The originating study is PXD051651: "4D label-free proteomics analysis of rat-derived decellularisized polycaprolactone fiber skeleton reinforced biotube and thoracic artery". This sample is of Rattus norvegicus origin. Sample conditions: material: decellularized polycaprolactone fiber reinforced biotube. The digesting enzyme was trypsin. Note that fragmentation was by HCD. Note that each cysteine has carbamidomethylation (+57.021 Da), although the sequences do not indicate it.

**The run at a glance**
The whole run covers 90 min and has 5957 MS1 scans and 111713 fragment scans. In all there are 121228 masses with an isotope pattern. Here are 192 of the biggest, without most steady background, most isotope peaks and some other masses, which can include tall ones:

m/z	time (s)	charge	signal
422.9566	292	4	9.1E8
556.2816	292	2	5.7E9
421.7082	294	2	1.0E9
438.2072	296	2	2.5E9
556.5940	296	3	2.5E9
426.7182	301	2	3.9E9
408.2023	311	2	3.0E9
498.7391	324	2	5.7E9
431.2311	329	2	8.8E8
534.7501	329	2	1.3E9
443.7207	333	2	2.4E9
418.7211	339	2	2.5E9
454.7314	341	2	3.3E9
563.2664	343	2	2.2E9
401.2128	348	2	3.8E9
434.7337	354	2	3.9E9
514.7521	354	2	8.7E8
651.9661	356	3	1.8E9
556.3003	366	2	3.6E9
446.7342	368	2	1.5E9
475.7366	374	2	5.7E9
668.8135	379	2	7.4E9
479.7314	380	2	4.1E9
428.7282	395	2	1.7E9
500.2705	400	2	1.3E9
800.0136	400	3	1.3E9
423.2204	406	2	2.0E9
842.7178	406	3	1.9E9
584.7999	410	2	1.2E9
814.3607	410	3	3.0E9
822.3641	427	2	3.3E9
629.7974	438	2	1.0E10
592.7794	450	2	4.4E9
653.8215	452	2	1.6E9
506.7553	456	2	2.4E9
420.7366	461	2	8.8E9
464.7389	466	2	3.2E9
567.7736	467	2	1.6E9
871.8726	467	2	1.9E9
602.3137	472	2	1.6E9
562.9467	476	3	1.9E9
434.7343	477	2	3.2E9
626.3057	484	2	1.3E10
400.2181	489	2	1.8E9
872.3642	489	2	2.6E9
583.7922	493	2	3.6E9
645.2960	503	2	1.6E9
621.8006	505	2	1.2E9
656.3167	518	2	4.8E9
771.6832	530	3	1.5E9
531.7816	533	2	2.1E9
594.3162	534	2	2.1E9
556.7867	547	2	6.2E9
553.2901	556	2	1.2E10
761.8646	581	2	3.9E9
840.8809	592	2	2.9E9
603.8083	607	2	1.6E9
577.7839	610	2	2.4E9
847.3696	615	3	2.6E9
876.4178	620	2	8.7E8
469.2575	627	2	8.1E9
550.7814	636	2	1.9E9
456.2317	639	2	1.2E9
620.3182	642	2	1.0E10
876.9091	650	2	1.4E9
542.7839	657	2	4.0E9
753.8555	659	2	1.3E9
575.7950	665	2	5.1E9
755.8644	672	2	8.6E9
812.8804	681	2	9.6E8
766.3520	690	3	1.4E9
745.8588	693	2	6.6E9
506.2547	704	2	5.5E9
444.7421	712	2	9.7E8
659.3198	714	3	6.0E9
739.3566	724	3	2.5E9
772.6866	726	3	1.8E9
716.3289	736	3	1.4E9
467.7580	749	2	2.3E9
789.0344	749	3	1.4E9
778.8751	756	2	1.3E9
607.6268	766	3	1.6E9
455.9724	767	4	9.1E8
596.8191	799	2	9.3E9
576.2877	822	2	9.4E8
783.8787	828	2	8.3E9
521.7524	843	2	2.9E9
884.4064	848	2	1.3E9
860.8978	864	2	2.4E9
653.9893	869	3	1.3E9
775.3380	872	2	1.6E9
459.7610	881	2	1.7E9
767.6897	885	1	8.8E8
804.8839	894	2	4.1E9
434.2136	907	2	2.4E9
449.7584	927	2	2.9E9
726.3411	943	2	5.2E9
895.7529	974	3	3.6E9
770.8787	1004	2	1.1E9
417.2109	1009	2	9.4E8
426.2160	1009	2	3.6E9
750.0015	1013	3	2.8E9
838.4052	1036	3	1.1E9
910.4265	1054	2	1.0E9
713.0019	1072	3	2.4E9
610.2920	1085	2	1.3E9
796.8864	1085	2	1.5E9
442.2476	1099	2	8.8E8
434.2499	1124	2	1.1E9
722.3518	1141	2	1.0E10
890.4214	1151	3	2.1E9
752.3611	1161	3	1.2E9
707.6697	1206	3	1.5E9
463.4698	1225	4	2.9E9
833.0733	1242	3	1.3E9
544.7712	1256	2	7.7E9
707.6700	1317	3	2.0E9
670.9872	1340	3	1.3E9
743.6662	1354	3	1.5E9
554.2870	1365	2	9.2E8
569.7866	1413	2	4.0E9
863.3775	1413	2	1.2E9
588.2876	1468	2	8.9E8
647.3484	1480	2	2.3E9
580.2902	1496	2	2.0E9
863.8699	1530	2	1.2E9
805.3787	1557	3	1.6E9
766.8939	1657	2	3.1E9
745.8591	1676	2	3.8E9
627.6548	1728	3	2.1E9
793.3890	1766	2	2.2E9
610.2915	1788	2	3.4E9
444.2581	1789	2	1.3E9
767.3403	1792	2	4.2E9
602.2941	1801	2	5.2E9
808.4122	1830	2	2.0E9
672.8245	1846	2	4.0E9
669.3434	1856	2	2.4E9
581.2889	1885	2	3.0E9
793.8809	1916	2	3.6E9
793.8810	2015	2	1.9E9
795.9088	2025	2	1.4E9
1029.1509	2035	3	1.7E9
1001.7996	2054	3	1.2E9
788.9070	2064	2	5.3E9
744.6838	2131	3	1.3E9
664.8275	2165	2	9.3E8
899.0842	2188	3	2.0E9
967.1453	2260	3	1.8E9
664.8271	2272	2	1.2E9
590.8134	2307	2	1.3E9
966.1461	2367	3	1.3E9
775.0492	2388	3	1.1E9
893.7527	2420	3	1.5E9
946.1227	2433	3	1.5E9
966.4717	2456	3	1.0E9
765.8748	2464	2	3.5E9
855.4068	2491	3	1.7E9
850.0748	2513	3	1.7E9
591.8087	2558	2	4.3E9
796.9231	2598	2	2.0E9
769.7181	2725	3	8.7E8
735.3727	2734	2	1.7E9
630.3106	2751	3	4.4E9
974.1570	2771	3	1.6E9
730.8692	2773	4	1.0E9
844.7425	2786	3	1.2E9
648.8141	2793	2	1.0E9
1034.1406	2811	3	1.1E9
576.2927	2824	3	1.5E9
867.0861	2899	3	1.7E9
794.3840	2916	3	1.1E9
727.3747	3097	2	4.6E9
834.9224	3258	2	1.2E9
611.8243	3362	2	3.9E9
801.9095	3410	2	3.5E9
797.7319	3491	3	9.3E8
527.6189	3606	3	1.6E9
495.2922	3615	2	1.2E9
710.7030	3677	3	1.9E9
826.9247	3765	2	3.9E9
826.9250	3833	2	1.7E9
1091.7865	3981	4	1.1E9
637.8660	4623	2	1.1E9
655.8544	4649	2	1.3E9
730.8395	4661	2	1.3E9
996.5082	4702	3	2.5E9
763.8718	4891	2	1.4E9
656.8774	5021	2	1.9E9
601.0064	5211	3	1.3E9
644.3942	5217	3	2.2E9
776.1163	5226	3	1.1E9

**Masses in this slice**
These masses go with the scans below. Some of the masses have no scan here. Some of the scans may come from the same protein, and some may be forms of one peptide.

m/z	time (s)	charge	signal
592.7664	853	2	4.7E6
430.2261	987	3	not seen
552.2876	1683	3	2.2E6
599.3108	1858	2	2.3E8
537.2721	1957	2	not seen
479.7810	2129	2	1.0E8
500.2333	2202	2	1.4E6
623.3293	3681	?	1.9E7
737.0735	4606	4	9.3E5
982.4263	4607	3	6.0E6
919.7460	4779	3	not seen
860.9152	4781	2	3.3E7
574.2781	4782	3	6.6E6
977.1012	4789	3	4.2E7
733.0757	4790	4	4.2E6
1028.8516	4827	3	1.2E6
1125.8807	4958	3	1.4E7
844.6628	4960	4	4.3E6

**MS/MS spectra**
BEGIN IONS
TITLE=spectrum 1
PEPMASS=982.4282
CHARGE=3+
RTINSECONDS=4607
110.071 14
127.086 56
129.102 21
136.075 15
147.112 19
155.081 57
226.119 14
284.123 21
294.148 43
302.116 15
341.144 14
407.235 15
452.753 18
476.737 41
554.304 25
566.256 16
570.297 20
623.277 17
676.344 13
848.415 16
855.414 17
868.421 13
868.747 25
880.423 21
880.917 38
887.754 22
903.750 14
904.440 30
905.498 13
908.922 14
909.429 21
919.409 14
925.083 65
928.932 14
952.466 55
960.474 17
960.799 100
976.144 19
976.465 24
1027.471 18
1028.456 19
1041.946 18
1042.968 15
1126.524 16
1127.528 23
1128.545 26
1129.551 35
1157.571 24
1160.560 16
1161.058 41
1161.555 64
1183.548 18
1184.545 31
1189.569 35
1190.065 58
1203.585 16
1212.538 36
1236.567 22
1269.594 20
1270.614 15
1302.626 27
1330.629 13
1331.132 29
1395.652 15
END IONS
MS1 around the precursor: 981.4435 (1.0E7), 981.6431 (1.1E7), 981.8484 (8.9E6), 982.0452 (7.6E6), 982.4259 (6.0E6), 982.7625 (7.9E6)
Ions assigned: 147.112 is y1 +K, 676.344 is y5, 1203.585 is y9, 928.932 is y14 2+, 1042.968 is y16 2+ +DI, 1236.567 is y19 2+ +SWN, 925.083 is y22 3+ +PGM[+15.9949], 129.102 is y1-H2O, 976.465 is y15-H2O 2+, 1184.545 is y18-NH3 2+, 110.071 is immonium H
Proposed peptide: GDPGM[+15.9949]SWNDINCEHLNNWICQIQK
Probability: 0.90
Could also be: none close
Protein: Macrophage mannose receptor 1 (Mrc1, D3ZD31)

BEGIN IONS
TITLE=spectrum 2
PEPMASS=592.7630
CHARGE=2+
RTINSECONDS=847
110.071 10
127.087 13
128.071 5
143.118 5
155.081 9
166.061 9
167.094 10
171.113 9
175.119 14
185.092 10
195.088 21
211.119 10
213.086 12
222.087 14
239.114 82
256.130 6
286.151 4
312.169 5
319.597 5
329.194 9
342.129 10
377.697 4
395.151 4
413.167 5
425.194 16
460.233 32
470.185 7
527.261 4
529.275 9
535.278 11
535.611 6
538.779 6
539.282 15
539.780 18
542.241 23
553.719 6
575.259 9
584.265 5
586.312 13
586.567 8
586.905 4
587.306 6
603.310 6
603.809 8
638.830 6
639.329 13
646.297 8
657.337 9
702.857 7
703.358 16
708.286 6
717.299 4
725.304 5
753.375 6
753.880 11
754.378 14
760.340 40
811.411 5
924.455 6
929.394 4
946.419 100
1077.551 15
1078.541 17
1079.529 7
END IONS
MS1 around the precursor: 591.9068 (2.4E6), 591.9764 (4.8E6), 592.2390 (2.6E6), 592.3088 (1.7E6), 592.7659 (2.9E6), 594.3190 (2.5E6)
Ions assigned: 175.119 is y1 +R, 329.194 is y3 +PG, 460.233 is y4 +M, 575.259 is y5 +D, 646.297 is y6 +A, 760.340 is y7 +N, 946.419 is y8 +W, 542.241 is y9 2+ +H, 239.114 is b2 +TH, 425.194 is b3 +W, 725.304 is b6 +NAD, 312.169 is y3-NH3, 929.394 is y8-NH3, 211.119 is a2, 127.087 is PG-CO internal, 155.081 is PG internal, 110.071 is immonium H
Proposed peptide: THWNADMPGR
Probability: 0.90
Could also be: none close
Protein: Macrophage mannose receptor 1 (Mrc1, D3ZD31)

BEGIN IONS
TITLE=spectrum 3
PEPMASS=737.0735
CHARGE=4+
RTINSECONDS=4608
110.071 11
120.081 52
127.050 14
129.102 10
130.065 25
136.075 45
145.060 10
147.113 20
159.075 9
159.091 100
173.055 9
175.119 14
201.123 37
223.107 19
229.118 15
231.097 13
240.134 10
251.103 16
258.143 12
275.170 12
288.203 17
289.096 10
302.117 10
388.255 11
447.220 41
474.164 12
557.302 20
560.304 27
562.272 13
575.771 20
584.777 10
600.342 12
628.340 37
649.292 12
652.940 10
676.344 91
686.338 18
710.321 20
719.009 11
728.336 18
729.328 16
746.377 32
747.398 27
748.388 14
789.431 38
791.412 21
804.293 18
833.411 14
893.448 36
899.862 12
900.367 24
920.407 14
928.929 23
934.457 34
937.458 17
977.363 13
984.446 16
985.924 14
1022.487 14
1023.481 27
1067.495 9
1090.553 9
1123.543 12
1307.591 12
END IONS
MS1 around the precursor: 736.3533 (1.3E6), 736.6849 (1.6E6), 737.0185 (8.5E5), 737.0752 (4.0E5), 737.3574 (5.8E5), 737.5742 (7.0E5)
The same neutral mass as scan 1, at another charge and at about the same time. Recurring here: scan 1's y1, y5 and y14 2+.
Ions assigned: 147.113 is y1 +K, 275.170 is y2 +Q, 388.255 is y3 +I, 676.344 is y5 +CQ, 789.431 is y6 +I, 928.929 is y14 2+, 173.055 is b2 +GD, 474.164 is b5 +PGM[+15.9949], 129.102 is y1-H2O, 258.143 is y2-NH3, 920.407 is y14-NH3 2+, 145.060 is a2, 302.117 is PGM[+15.9949] internal, 110.071 is immonium H, 159.091 is immonium W
Proposed peptide: GDPGM[+15.9949]SWNDINCEHLNNWICQIQK
Probability: 0.90
Could also be: none close
Protein: Macrophage mannose receptor 1 (Mrc1, D3ZD31)
Apparently also in the isolation window: EGFGHLSPTGTTEFWLGNEK (3+, m/z 736.35): 447.220 is y4, 560.304 is y5, 728.336 is b7, 746.377 is y6, 893.448 is y7, 1022.487 is y8, 1123.543 is y9

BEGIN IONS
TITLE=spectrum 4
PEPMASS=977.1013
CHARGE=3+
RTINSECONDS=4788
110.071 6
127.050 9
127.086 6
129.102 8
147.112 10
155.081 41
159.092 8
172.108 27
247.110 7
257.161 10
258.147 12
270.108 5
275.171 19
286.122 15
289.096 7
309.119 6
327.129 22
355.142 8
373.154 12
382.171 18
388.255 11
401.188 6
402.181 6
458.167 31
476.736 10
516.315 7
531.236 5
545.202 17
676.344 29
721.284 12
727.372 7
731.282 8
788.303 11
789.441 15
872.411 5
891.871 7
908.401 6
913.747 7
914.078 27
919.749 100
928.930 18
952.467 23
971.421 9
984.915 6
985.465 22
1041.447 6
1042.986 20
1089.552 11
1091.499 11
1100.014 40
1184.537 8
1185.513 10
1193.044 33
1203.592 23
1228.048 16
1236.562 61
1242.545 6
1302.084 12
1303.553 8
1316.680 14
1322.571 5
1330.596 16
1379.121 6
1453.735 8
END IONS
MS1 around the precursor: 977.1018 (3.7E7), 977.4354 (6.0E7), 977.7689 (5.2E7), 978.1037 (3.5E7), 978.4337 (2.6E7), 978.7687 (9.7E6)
Against scan 1, the neutral mass is about 15.98 Da lighter. The peaks in common include scan 1's y1, y5, y9, y14 2+, y16 2+ and y19 2+. Moved by the same mass, divided by the ion's charge: that scan's y22 3+ to 919.749.
Ions assigned: 147.112 is y1 +K, 275.171 is y2 +Q, 388.255 is y3 +I, 516.315 is y4 +Q, 676.344 is y5 +C, 1089.552 is y8 +NWI, 1203.592 is y9 +N, 1316.680 is y10 +L, 1453.735 is y11 +H, 727.372 is y11 2+, 928.930 is y14 2+ +NCE, 985.465 is y15 2+ +I, 1042.986 is y16 2+ +D, 1100.014 is y17 2+ +N, 1193.044 is y18 2+ +W, 1236.562 is y19 2+ +S, 1302.084 is y20 2+ +M, 1330.596 is y21 2+ +G, 1379.121 is y22 2+ +P, 919.749 is y22 3+, 270.108 is b3 +GDP, 327.129 is b4 +G, 458.167 is b5 +M, 545.202 is b6 +S, 731.282 is b7 +W, 129.102 is y1-H2O, 257.161 is y2-H2O, 258.147 is y2-NH3, 1091.499 is y17-NH3 2+, 1184.537 is y18-NH3 2+, 1228.048 is y19-NH3 2+, 309.119 is b4-H2O, 971.421 is precursor-NH3 3+, 127.086 is PG-CO internal, 155.081 is PG internal, 286.122 is PGM internal, 289.096 is CQ internal, 373.154 is PGMS internal, 402.181 is ICQ internal, 110.071 is immonium H, 159.092 is immonium W
Proposed peptide: GDPGMSWNDINCEHLNNWICQIQK
Probability: 0.99
Could also be: none close
Protein: Macrophage mannose receptor 1 (Mrc1, D3ZD31)

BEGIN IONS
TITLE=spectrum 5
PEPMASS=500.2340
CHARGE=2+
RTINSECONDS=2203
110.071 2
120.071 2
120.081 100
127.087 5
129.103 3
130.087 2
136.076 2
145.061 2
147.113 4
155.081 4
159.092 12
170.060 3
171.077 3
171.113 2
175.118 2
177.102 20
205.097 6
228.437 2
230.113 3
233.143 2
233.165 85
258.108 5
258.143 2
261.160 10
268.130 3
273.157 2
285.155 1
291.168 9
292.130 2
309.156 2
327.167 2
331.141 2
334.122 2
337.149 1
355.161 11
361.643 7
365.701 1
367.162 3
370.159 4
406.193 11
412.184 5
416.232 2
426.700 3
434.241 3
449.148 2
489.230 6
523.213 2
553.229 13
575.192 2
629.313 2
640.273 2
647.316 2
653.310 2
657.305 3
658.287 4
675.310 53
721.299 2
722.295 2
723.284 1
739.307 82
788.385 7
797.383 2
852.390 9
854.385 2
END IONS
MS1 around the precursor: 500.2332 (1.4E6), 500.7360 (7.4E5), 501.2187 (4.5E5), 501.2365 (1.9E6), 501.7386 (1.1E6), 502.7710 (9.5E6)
Ions assigned: 147.113 is y1 +K, 291.168 is y3 +GS, 406.193 is y4 +D, 553.229 is y5 +M[+15.9949], 739.307 is y6 +W, 370.159 is y6 2+, 852.390 is y7 +I, 426.700 is y7 2+, 261.160 is b2 +FI, 129.103 is y1-H2O, 130.087 is y1-NH3, 273.157 is y3-H2O, 489.230 is y5-CH4SO, 675.310 is y6-CH4SO, 721.299 is y6-H2O, 361.643 is y6-NH3 2+, 233.165 is a2, 145.061 is GS internal, 334.122 is WM[+15.9949] internal, 449.148 is WM[+15.9949]D internal, 120.081 is immonium F, 159.092 is immonium W
Proposed peptide: FIWM[+15.9949]DGSK
Probability: 0.99
Could also be: none close
Protein: Macrophage mannose receptor 1 (Mrc1, D3ZD31)

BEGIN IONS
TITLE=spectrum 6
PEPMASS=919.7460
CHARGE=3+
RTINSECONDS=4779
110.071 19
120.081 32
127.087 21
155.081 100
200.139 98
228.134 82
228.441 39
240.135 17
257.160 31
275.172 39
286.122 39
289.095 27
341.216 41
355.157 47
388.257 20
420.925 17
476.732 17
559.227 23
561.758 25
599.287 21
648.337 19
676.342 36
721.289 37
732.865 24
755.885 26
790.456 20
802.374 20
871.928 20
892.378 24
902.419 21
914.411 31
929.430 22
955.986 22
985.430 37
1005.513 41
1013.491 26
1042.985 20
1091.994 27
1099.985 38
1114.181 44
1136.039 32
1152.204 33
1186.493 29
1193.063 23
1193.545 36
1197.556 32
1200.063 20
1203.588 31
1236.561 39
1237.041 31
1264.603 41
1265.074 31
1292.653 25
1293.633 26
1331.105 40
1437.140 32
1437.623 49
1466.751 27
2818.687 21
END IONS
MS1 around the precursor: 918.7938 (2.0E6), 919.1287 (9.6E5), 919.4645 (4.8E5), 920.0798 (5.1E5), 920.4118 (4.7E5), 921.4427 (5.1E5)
Compared with scan 4, the neutral mass is about 172.07 Da lighter. Recurring here: scan 4's y2, y3, y5, y9, y16 2+, y18 2+ and y19 2+. Shifted by that mass: that scan's b7 to 559.227 (b5 here).
Ions assigned: 275.172 is y2 +QK, 388.257 is y3 +I, 676.342 is y5 +CQ, 1203.588 is y9, 1042.985 is y16 2+, 1099.985 is y17 2+ +N, 1193.063 is y18 2+ +W, 1236.561 is y19 2+ +S, 155.081 is b2 +PG, 286.122 is b3 +M, 559.227 is b5 +SW, 721.289 is b12 2+, 257.160 is y2-H2O, 127.087 is a2, 110.071 is immonium H
Proposed peptide: PGMSWNDINCEHLNNWICQIQK
Probability: 0.90
Could also be: none close
Protein: Macrophage mannose receptor 1 (Mrc1, D3ZD31)

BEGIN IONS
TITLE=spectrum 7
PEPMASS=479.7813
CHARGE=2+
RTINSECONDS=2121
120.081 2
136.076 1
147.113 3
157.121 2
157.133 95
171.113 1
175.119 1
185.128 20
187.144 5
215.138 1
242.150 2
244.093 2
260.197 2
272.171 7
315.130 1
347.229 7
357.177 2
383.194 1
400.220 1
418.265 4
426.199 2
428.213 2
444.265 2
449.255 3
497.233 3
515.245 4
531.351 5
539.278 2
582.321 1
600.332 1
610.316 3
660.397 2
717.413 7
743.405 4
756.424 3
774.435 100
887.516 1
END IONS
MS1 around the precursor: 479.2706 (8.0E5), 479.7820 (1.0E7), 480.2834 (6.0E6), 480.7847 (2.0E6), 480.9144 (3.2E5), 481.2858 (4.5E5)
Ions assigned: 147.113 is y1 +K, 260.197 is y2 +I, 347.229 is y3 +S, 418.265 is y4 +A, 531.351 is y5 +L, 660.397 is y6 +E, 717.413 is y7 +G, 774.435 is y8 +G, 887.516 is y9 +I, 444.265 is y9 2+, 185.128 is b2 +AI, 242.150 is b3 +G, 428.213 is b5 +GE, 756.424 is y8-H2O, 157.133 is a2, 400.220 is a5, 171.113 is IG internal, 244.093 is GGE internal, 357.177 is IGGE internal
Proposed peptide: AIGGELASIK
Probability: 0.99
Could also be: none close
Protein: Macrophage mannose receptor 1 (Mrc1, D3ZD31)

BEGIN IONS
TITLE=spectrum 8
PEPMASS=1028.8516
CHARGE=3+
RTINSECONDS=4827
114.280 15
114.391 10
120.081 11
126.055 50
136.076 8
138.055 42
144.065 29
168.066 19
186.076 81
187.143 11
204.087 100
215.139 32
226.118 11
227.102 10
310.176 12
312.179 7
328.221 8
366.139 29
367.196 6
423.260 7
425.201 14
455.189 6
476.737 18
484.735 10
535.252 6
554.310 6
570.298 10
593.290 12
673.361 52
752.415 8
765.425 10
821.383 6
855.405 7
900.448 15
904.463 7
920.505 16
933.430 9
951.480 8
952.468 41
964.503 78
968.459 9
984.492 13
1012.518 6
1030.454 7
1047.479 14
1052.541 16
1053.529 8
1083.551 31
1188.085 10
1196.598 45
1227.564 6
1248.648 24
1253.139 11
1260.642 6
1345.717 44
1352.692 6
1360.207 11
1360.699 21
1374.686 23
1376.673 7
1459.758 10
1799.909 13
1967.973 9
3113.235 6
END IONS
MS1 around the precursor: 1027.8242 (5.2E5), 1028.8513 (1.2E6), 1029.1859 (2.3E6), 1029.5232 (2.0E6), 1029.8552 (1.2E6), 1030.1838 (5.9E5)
Ions assigned: 310.176 is y2 +YK, 423.260 is y3 +I, 765.425 is y6 +GWV, 951.480 is y8 +AD, 1052.541 is y9 +T, 1248.648 is y11 +PV, 1345.717 is y12 +P, 673.361 is y12 2+, 1459.758 is y13 +N, 1799.909 is y16 +PQD, 900.448 is y16 2+, 1967.973 is y18 +PA, 984.492 is y18 2+, 1083.551 is y20 2+ +PT, 1196.598 is y22 2+ +PE, 1253.139 is y23 2+ +L, 215.139 is b2 +TL, 328.221 is b3 +L, 554.310 is b5 +PE, 752.415 is b7 +PT, 920.505 is b9 +PA, 1260.642 is b12 +PQD, 1374.686 is b13 +N, 1188.085 is y22-NH3 2+, 187.143 is a2, 138.055 is ox HexNAc fragment, 144.065 is ox HexNAc fragment, 168.066 is ox HexNAc-2H2O, 186.076 is ox HexNAc-H2O, 204.087 is ox HexNAc, 366.139 is ox HexHexNAc, 1360.207 is Y0 2+, 226.118 is PQ internal, 227.102 is PE internal, 367.196 is PTPA internal, 425.201 is PEPT internal, 455.189 is PQDN internal, 593.290 is PEPTPA internal, 136.076 is immonium Y, 1360.699 is Y0 2+ isotope
Proposed peptide: TLLPEPTPAPQDNPPVTADGWVIYK plus O-linked sugar of composition HexNAc1Hex1 (+365.132 Da), site not determined
Probability: 0.90
Could also be: none close
Protein: Macrophage mannose receptor 1 (Mrc1, D3ZD31)

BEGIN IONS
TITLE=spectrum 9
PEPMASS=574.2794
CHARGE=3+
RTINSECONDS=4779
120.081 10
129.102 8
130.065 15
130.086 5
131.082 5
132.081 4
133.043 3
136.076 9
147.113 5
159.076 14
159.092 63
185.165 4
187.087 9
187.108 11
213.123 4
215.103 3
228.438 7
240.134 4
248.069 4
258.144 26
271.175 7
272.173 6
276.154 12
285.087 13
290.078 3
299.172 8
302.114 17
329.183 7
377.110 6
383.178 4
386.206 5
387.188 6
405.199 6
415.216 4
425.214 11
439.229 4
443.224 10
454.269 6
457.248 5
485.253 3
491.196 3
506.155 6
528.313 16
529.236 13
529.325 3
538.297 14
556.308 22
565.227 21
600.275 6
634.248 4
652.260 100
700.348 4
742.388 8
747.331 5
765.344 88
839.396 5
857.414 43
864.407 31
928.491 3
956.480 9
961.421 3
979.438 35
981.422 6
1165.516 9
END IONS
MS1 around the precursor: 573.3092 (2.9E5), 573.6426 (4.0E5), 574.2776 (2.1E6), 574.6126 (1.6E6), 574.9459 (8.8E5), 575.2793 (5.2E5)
Ions assigned: 147.113 is y1 +K, 276.154 is y2 +E, 405.199 is y3 +E, 565.227 is y4 +C, 652.260 is y5 +S, 765.344 is y6 +L, 383.178 is y6 2+, 864.407 is y7 +V, 979.438 is y8 +D, 1165.516 is y9 +W, 159.076 is b2 +TG, 258.144 is b3 +V, 329.183 is b4 +A, 386.206 is b5 +G, 443.224 is b6 +G, 556.308 is b7 +L, 742.388 is b8 +W, 857.414 is b9 +D, 956.480 is b10 +V, 129.102 is y1-H2O, 130.086 is y1-NH3, 387.188 is y3-H2O, 634.248 is y5-H2O, 747.331 is y6-H2O, 961.421 is y8-H2O, 240.134 is b3-H2O, 425.214 is b6-H2O, 538.297 is b7-H2O, 839.396 is b9-H2O, 131.082 is a2, 528.313 is a7, 928.491 is a10, 187.108 is DV-CO internal, 215.103 is DV internal, 248.069 is SC internal, 290.078 is CE internal, 299.172 is AGGL internal, 302.114 is WD internal, 377.110 is SCE internal, 415.216 is DVLS internal, 506.155 is SCEE internal, 133.043 is immonium C(cam), 159.092 is immonium W
Proposed peptide: TGVAGGLWDVLSCEEK
Probability: 0.99
Could also be: none close
Protein: Macrophage mannose receptor 1 (Mrc1, D3ZD31)

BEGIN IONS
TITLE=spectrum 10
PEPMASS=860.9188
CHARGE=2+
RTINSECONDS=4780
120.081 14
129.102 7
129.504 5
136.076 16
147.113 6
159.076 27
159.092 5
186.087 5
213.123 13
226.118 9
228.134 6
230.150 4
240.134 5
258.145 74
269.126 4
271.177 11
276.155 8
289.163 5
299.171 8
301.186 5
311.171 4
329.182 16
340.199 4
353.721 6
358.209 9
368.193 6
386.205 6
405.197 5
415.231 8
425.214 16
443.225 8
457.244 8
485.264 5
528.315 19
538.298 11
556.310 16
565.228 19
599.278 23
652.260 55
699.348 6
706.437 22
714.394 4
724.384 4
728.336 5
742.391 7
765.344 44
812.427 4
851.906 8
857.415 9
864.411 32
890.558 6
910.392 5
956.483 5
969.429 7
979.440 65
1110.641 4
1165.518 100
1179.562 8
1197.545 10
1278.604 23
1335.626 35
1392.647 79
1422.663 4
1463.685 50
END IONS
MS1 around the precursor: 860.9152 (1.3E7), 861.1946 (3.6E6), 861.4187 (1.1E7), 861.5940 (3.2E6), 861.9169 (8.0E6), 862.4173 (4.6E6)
The same neutral mass as scan 9, in a different charge state and at about the same time. Recurring here: scan 9's y2, y3, y4, y5, y6, y7, y8 and y9.
Ions assigned: 147.113 is y1 +K, 276.155 is y2 +E, 405.197 is y3 +E, 565.228 is y4 +C, 652.260 is y5 +S, 765.344 is y6 +L, 864.411 is y7 +V, 979.440 is y8 +D, 1165.518 is y9 +W, 1278.604 is y10 +L, 1335.626 is y11 +G, 1392.647 is y12 +G, 1463.685 is y13 +A, 159.076 is b2 +TG, 258.145 is b3 +V, 329.182 is b4 +A, 386.205 is b5 +G, 443.225 is b6 +G, 556.310 is b7 +L, 742.391 is b8 +W, 857.415 is b9 +D, 956.483 is b10 +V, 129.102 is y1-H2O, 240.134 is b3-H2O, 311.171 is b4-H2O, 368.193 is b5-H2O, 425.214 is b6-H2O, 538.298 is b7-H2O, 724.384 is b8-H2O, 230.150 is a3, 301.186 is a4, 358.209 is a5, 415.231 is a6, 528.315 is a7, 714.394 is a8, 851.906 is precursor-H2O 2+, 186.087 is AGG internal, 228.134 is GVA internal, 299.171 is AGGL internal, 159.092 is immonium W
Proposed peptide: TGVAGGLWDVLSCEEK
Probability: 0.90
Could also be: none close
Protein: Macrophage mannose receptor 1 (Mrc1, D3ZD31)

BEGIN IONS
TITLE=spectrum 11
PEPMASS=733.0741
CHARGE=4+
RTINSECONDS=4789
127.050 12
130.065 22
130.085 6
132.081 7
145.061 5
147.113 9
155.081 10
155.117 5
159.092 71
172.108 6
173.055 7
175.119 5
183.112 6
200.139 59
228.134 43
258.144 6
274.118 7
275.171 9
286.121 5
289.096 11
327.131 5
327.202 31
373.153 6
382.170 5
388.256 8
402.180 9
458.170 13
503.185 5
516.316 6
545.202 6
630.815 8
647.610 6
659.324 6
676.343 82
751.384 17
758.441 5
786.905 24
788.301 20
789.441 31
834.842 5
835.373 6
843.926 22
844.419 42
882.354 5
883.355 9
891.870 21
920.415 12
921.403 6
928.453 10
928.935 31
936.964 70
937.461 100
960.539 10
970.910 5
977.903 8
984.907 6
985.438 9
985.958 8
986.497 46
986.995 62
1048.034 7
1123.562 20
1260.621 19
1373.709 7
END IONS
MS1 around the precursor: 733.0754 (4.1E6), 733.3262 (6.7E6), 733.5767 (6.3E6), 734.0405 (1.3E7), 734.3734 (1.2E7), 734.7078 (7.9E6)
Same neutral mass as scan 4, at another charge and at about the same time. The peaks in common include scan 4's b5, b6, y1, y2, y3, y4, y5 and y14 2+.
Ions assigned: 147.113 is y1 +K, 275.171 is y2 +Q, 388.256 is y3 +I, 516.316 is y4 +Q, 676.343 is y5 +C, 928.935 is y14 2+, 173.055 is b2 +GD, 327.131 is b4 +PG, 458.170 is b5 +M, 545.202 is b6 +S, 977.903 is b17 2+, 130.085 is y1-NH3, 258.144 is y2-NH3, 659.324 is y5-NH3, 920.415 is y14-NH3 2+, 145.061 is a2, 286.121 is PGM internal, 373.153 is PGMS internal, 402.180 is ICQ internal, 503.185 is SWND internal, 159.092 is immonium W
Proposed peptide: GDPGMSWNDINCEHLNNWICQIQK
Probability: 0.99
Could also be: none close
Protein: Macrophage mannose receptor 1 (Mrc1, D3ZD31)
Apparently also in the isolation window: NLVWNAGALHYSDEVEIIR (3+, m/z 733.71): 175.119 is y1, 228.134 is b2, 327.202 is b3, 758.441 is y6, 1123.562 is y9, 1260.621 is y10, 1373.709 is y11

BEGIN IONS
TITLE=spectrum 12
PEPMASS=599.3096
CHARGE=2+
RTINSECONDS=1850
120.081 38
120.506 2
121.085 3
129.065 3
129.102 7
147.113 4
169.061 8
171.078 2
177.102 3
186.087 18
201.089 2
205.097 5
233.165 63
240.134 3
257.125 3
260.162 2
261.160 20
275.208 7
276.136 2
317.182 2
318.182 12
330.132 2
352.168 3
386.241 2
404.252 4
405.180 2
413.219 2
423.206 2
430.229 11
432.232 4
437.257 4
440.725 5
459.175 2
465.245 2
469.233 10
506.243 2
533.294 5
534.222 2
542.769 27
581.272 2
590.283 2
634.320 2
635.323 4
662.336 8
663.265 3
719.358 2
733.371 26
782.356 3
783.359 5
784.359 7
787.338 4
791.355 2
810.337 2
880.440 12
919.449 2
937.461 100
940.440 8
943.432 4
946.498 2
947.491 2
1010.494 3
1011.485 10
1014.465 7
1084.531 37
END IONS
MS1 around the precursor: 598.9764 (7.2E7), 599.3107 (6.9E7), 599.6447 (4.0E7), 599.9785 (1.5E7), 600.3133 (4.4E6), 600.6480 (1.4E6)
Ions assigned: 147.113 is y1 +K, 275.208 is y2 +K, 404.252 is y3 +E, 533.294 is y4 +E, 662.336 is y5 +E, 733.371 is y6 +A, 880.440 is y7 +F, 440.725 is y7 2+, 937.461 is y8 +G, 469.233 is y8 2+, 1084.531 is y9 +F, 542.769 is y9 2+, 261.160 is b2 +IF, 318.182 is b3 +G, 465.245 is b4 +F, 129.102 is y1-H2O, 386.241 is y3-H2O, 919.449 is y8-H2O, 233.165 is a2, 437.257 is a4, 177.102 is FG-CO internal, 201.089 is AE internal, 205.097 is FG internal, 276.136 is GFA internal, 330.132 is AEE internal, 352.168 is FGF internal, 405.180 is GFAE internal, 423.206 is FGFA internal, 459.175 is AEEE internal, 120.081 is immonium F, 121.085 is immonium F isotope
Proposed peptide: IFGFAEEEKK
Probability: 0.99
Could also be: none close
Protein: Macrophage mannose receptor 1 (Mrc1, D3ZD31)

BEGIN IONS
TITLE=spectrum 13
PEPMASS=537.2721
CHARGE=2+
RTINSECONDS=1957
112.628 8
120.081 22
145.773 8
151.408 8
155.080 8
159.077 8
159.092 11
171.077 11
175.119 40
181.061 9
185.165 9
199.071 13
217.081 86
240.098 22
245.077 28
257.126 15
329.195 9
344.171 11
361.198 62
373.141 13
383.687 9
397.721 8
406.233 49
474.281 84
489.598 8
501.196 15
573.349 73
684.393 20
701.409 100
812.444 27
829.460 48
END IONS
Ions assigned: 175.119 is y1 +R, 361.198 is y2 +W, 474.281 is y3 +I, 573.349 is y4 +V, 701.409 is y5 +Q, 829.460 is y6 +Q, 245.077 is b2 +DE, 373.141 is b3 +Q, 501.196 is b4 +Q, 344.171 is y2-NH3, 684.393 is y5-NH3, 812.444 is y6-NH3, 217.081 is a2, 257.126 is QQ internal, 159.092 is immonium W
Proposed peptide: DEQQVIWR
Probability: 0.99
Could also be: none close
Protein: Macrophage mannose receptor 1 (Mrc1, D3ZD31)

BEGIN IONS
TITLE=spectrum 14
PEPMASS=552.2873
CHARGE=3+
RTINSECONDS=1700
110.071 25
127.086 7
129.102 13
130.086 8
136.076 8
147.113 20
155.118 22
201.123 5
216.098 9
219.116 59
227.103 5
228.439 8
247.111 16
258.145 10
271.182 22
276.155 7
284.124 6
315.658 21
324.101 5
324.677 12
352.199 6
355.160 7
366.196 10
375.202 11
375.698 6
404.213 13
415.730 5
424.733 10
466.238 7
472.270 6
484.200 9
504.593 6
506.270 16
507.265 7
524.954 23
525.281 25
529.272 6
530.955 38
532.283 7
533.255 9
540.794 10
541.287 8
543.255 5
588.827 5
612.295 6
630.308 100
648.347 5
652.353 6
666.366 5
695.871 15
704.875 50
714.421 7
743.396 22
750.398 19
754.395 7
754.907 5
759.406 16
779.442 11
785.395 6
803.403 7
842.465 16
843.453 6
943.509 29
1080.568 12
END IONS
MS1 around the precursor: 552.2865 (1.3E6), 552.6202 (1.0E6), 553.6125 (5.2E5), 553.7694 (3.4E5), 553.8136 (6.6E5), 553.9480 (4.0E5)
Ions assigned: 147.113 is y1 +K, 276.155 is y2 +E, 404.213 is y4 +GA, 533.255 is y5 +E, 630.308 is y6 +P, 315.658 is y6 2+, 743.396 is y7 +I, 842.465 is y8 +V, 943.509 is y9 +T, 1080.568 is y10 +H, 540.794 is y10 2+, 704.875 is y13 2+ +SQI, 247.111 is b2 +M[+15.9949]V, 129.102 is y1-H2O, 130.086 is y1-NH3, 258.145 is y2-H2O, 612.295 is y6-H2O, 652.353 is y12-H2O 2+, 695.871 is y13-H2O 2+, 648.347 is b6-CH4SO, 219.116 is a2, 530.955 is precursor-CH4SO 3+, 201.123 is TV internal, 216.098 is SQ internal, 227.103 is PE internal, 284.124 is PEG internal, 352.199 is IHT internal, 355.160 is PEGA internal, 466.238 is SQIH internal, 484.200 is PEGAE internal, 110.071 is immonium H
Proposed peptide: M[+15.9949]VSQIHTVIPEGAEK
Probability: 0.99
Could also be: none close
Protein: Macrophage mannose receptor 1 (Mrc1, D3ZD31)

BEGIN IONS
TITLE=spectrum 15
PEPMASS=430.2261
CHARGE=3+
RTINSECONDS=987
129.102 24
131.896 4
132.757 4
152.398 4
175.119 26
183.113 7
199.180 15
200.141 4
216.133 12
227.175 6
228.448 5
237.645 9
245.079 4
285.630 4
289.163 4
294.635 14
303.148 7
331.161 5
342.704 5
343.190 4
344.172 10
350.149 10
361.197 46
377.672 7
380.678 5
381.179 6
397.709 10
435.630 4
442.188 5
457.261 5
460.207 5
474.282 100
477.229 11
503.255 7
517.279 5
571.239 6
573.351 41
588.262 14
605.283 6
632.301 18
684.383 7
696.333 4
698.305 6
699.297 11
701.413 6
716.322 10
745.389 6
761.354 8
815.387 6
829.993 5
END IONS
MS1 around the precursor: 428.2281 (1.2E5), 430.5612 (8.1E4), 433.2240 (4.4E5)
Against scan 13, the neutral mass is about 215.13 Da heavier. The peaks in common include that scan's y1, y2, y3, y4 and y5. Moved by the same mass: that scan's b2 to 460.207 (b4 here), b3 to 588.262 (b5 here), b4 to 716.322 (b6 here).
Ions assigned: 175.119 is y1 +R, 361.197 is y2 +W, 474.282 is y3 +I, 237.645 is y3 2+, 573.351 is y4 +V, 701.413 is y5 +Q, 216.133 is b2 +SK, 331.161 is b3 +D, 460.207 is b4 +E, 588.262 is b5 +Q, 294.635 is b5 2+, 716.322 is b6 +Q, 815.387 is b7 +V, 343.190 is y2-H2O, 344.172 is y2-NH3, 457.261 is y3-NH3, 684.383 is y5-NH3, 442.188 is b4-H2O, 571.239 is b5-NH3, 285.630 is b5-H2O 2+, 698.305 is b6-H2O, 699.297 is b6-NH3, 350.149 is b6-NH3 2+, 245.079 is DE internal
Proposed peptide: SKDEQQVIWR
Probability: 0.99
Could also be: none close
Protein: Macrophage mannose receptor 1 (Mrc1, D3ZD31)

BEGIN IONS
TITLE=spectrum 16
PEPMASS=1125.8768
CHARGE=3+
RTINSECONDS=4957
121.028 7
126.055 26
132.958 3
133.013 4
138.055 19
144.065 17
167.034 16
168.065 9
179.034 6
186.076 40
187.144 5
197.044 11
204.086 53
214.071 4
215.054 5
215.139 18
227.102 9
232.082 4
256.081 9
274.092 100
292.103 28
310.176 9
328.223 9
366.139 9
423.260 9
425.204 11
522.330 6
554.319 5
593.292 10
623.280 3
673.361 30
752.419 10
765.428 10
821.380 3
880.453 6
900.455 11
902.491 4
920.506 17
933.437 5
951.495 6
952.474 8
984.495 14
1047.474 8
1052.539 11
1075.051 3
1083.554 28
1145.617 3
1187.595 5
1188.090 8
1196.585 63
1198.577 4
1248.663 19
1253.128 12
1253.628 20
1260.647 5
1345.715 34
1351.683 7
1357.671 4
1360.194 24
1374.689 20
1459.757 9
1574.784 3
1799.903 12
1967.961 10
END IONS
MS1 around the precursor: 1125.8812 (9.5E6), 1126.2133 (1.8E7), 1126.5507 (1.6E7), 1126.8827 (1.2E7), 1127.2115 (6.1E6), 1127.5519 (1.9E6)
Ions assigned: 310.176 is y2 +YK, 423.260 is y3 +I, 522.330 is y4 +V, 765.428 is y6 +GW, 880.453 is y7 +D, 951.495 is y8 +A, 1052.539 is y9 +T, 1248.663 is y11 +PV, 1345.715 is y12 +P, 673.361 is y12 2+, 1459.757 is y13 +N, 1574.784 is y14 +D, 1799.903 is y16 +PQ, 900.455 is y16 2+, 984.495 is y18 2+ +PA, 1083.554 is y20 2+ +PT, 1196.585 is y22 2+ +PE, 1253.128 is y23 2+ +L, 215.139 is b2 +TL, 328.223 is b3 +L, 554.319 is b5 +PE, 752.419 is b7 +PT, 920.506 is b9 +PA, 1145.617 is b11 +PQ, 1260.647 is b12 +D, 1374.689 is b13 +N, 1187.595 is y22-H2O 2+, 1188.090 is y22-NH3 2+, 902.491 is b9-H2O, 1357.671 is b13-NH3, 187.144 is a2, 138.055 is ox HexNAc fragment, 144.065 is ox HexNAc fragment, 168.065 is ox HexNAc-2H2O, 186.076 is ox HexNAc-H2O, 204.086 is ox HexNAc, 274.092 is ox NeuAc-H2O, 292.103 is ox NeuAc, 366.139 is ox HexHexNAc, 1360.194 is Y0 2+, 227.102 is PE internal, 425.204 is PEPT internal, 593.292 is PEPTPA internal, 623.280 is PAPQDN internal, 1253.628 is y23 2+ isotope
Proposed peptide: TLLPEPTPAPQDNPPVTADGWVIYK plus O-linked sugar of composition HexNAc1Hex1NeuAc1 (+656.228 Da), site not determined
Probability: 0.90
Could also be: none close
Protein: Macrophage mannose receptor 1 (Mrc1, D3ZD31)

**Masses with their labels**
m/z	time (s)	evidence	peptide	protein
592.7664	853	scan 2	THWNADMPGR	Mrc1
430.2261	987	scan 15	SKDEQQVIWR	Mrc1
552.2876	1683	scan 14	M[+15.9949]VSQIHTVIPEGAEK	Mrc1
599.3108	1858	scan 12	IFGFAEEEKK	Mrc1
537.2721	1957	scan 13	DEQQVIWR	Mrc1
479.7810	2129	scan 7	AIGGELASIK	Mrc1
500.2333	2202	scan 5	FIWM[+15.9949]DGSK	Mrc1
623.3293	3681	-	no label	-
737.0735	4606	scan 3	GDPGM[+15.9949]SWNDINCEHLNNWICQIQK	Mrc1
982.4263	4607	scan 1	GDPGM[+15.9949]SWNDINCEHLNNWICQIQK	Mrc1
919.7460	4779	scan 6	PGMSWNDINCEHLNNWICQIQK	Mrc1
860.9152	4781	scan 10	TGVAGGLWDVLSCEEK	Mrc1
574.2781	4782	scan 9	TGVAGGLWDVLSCEEK	Mrc1
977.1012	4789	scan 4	GDPGMSWNDINCEHLNNWICQIQK	Mrc1
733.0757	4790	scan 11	GDPGMSWNDINCEHLNNWICQIQK	Mrc1
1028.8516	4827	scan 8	TLLPEPTPAPQDNPPVTADGWVIYK with O-linked sugar of composition HexNAc1Hex1 (+365.132 Da) (unlocalised)	Mrc1
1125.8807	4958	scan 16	TLLPEPTPAPQDNPPVTADGWVIYK with O-linked sugar of composition HexNAc1Hex1NeuAc1 (+656.228 Da) (unlocalised)	Mrc1
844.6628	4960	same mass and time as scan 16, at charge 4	TLLPEPTPAPQDNPPVTADGWVIYK, carrying O-linked sugar of composition HexNAc1Hex1NeuAc1 (+656.228 Da) at an undetermined site	Mrc1

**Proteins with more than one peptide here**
- Scans 1, 2, 3, 4, 5, 6, 7, 8, 9, 10, 11, 12, 13, 14, 15 and 16: 11 peptides of Macrophage mannose receptor 1 (Mrc1, D3ZD31). These scans cover residues 495-509, 594-603, 612-627, 689-708, 765-788, 791-815, 879-886 and 965-974 of its 1463 residues.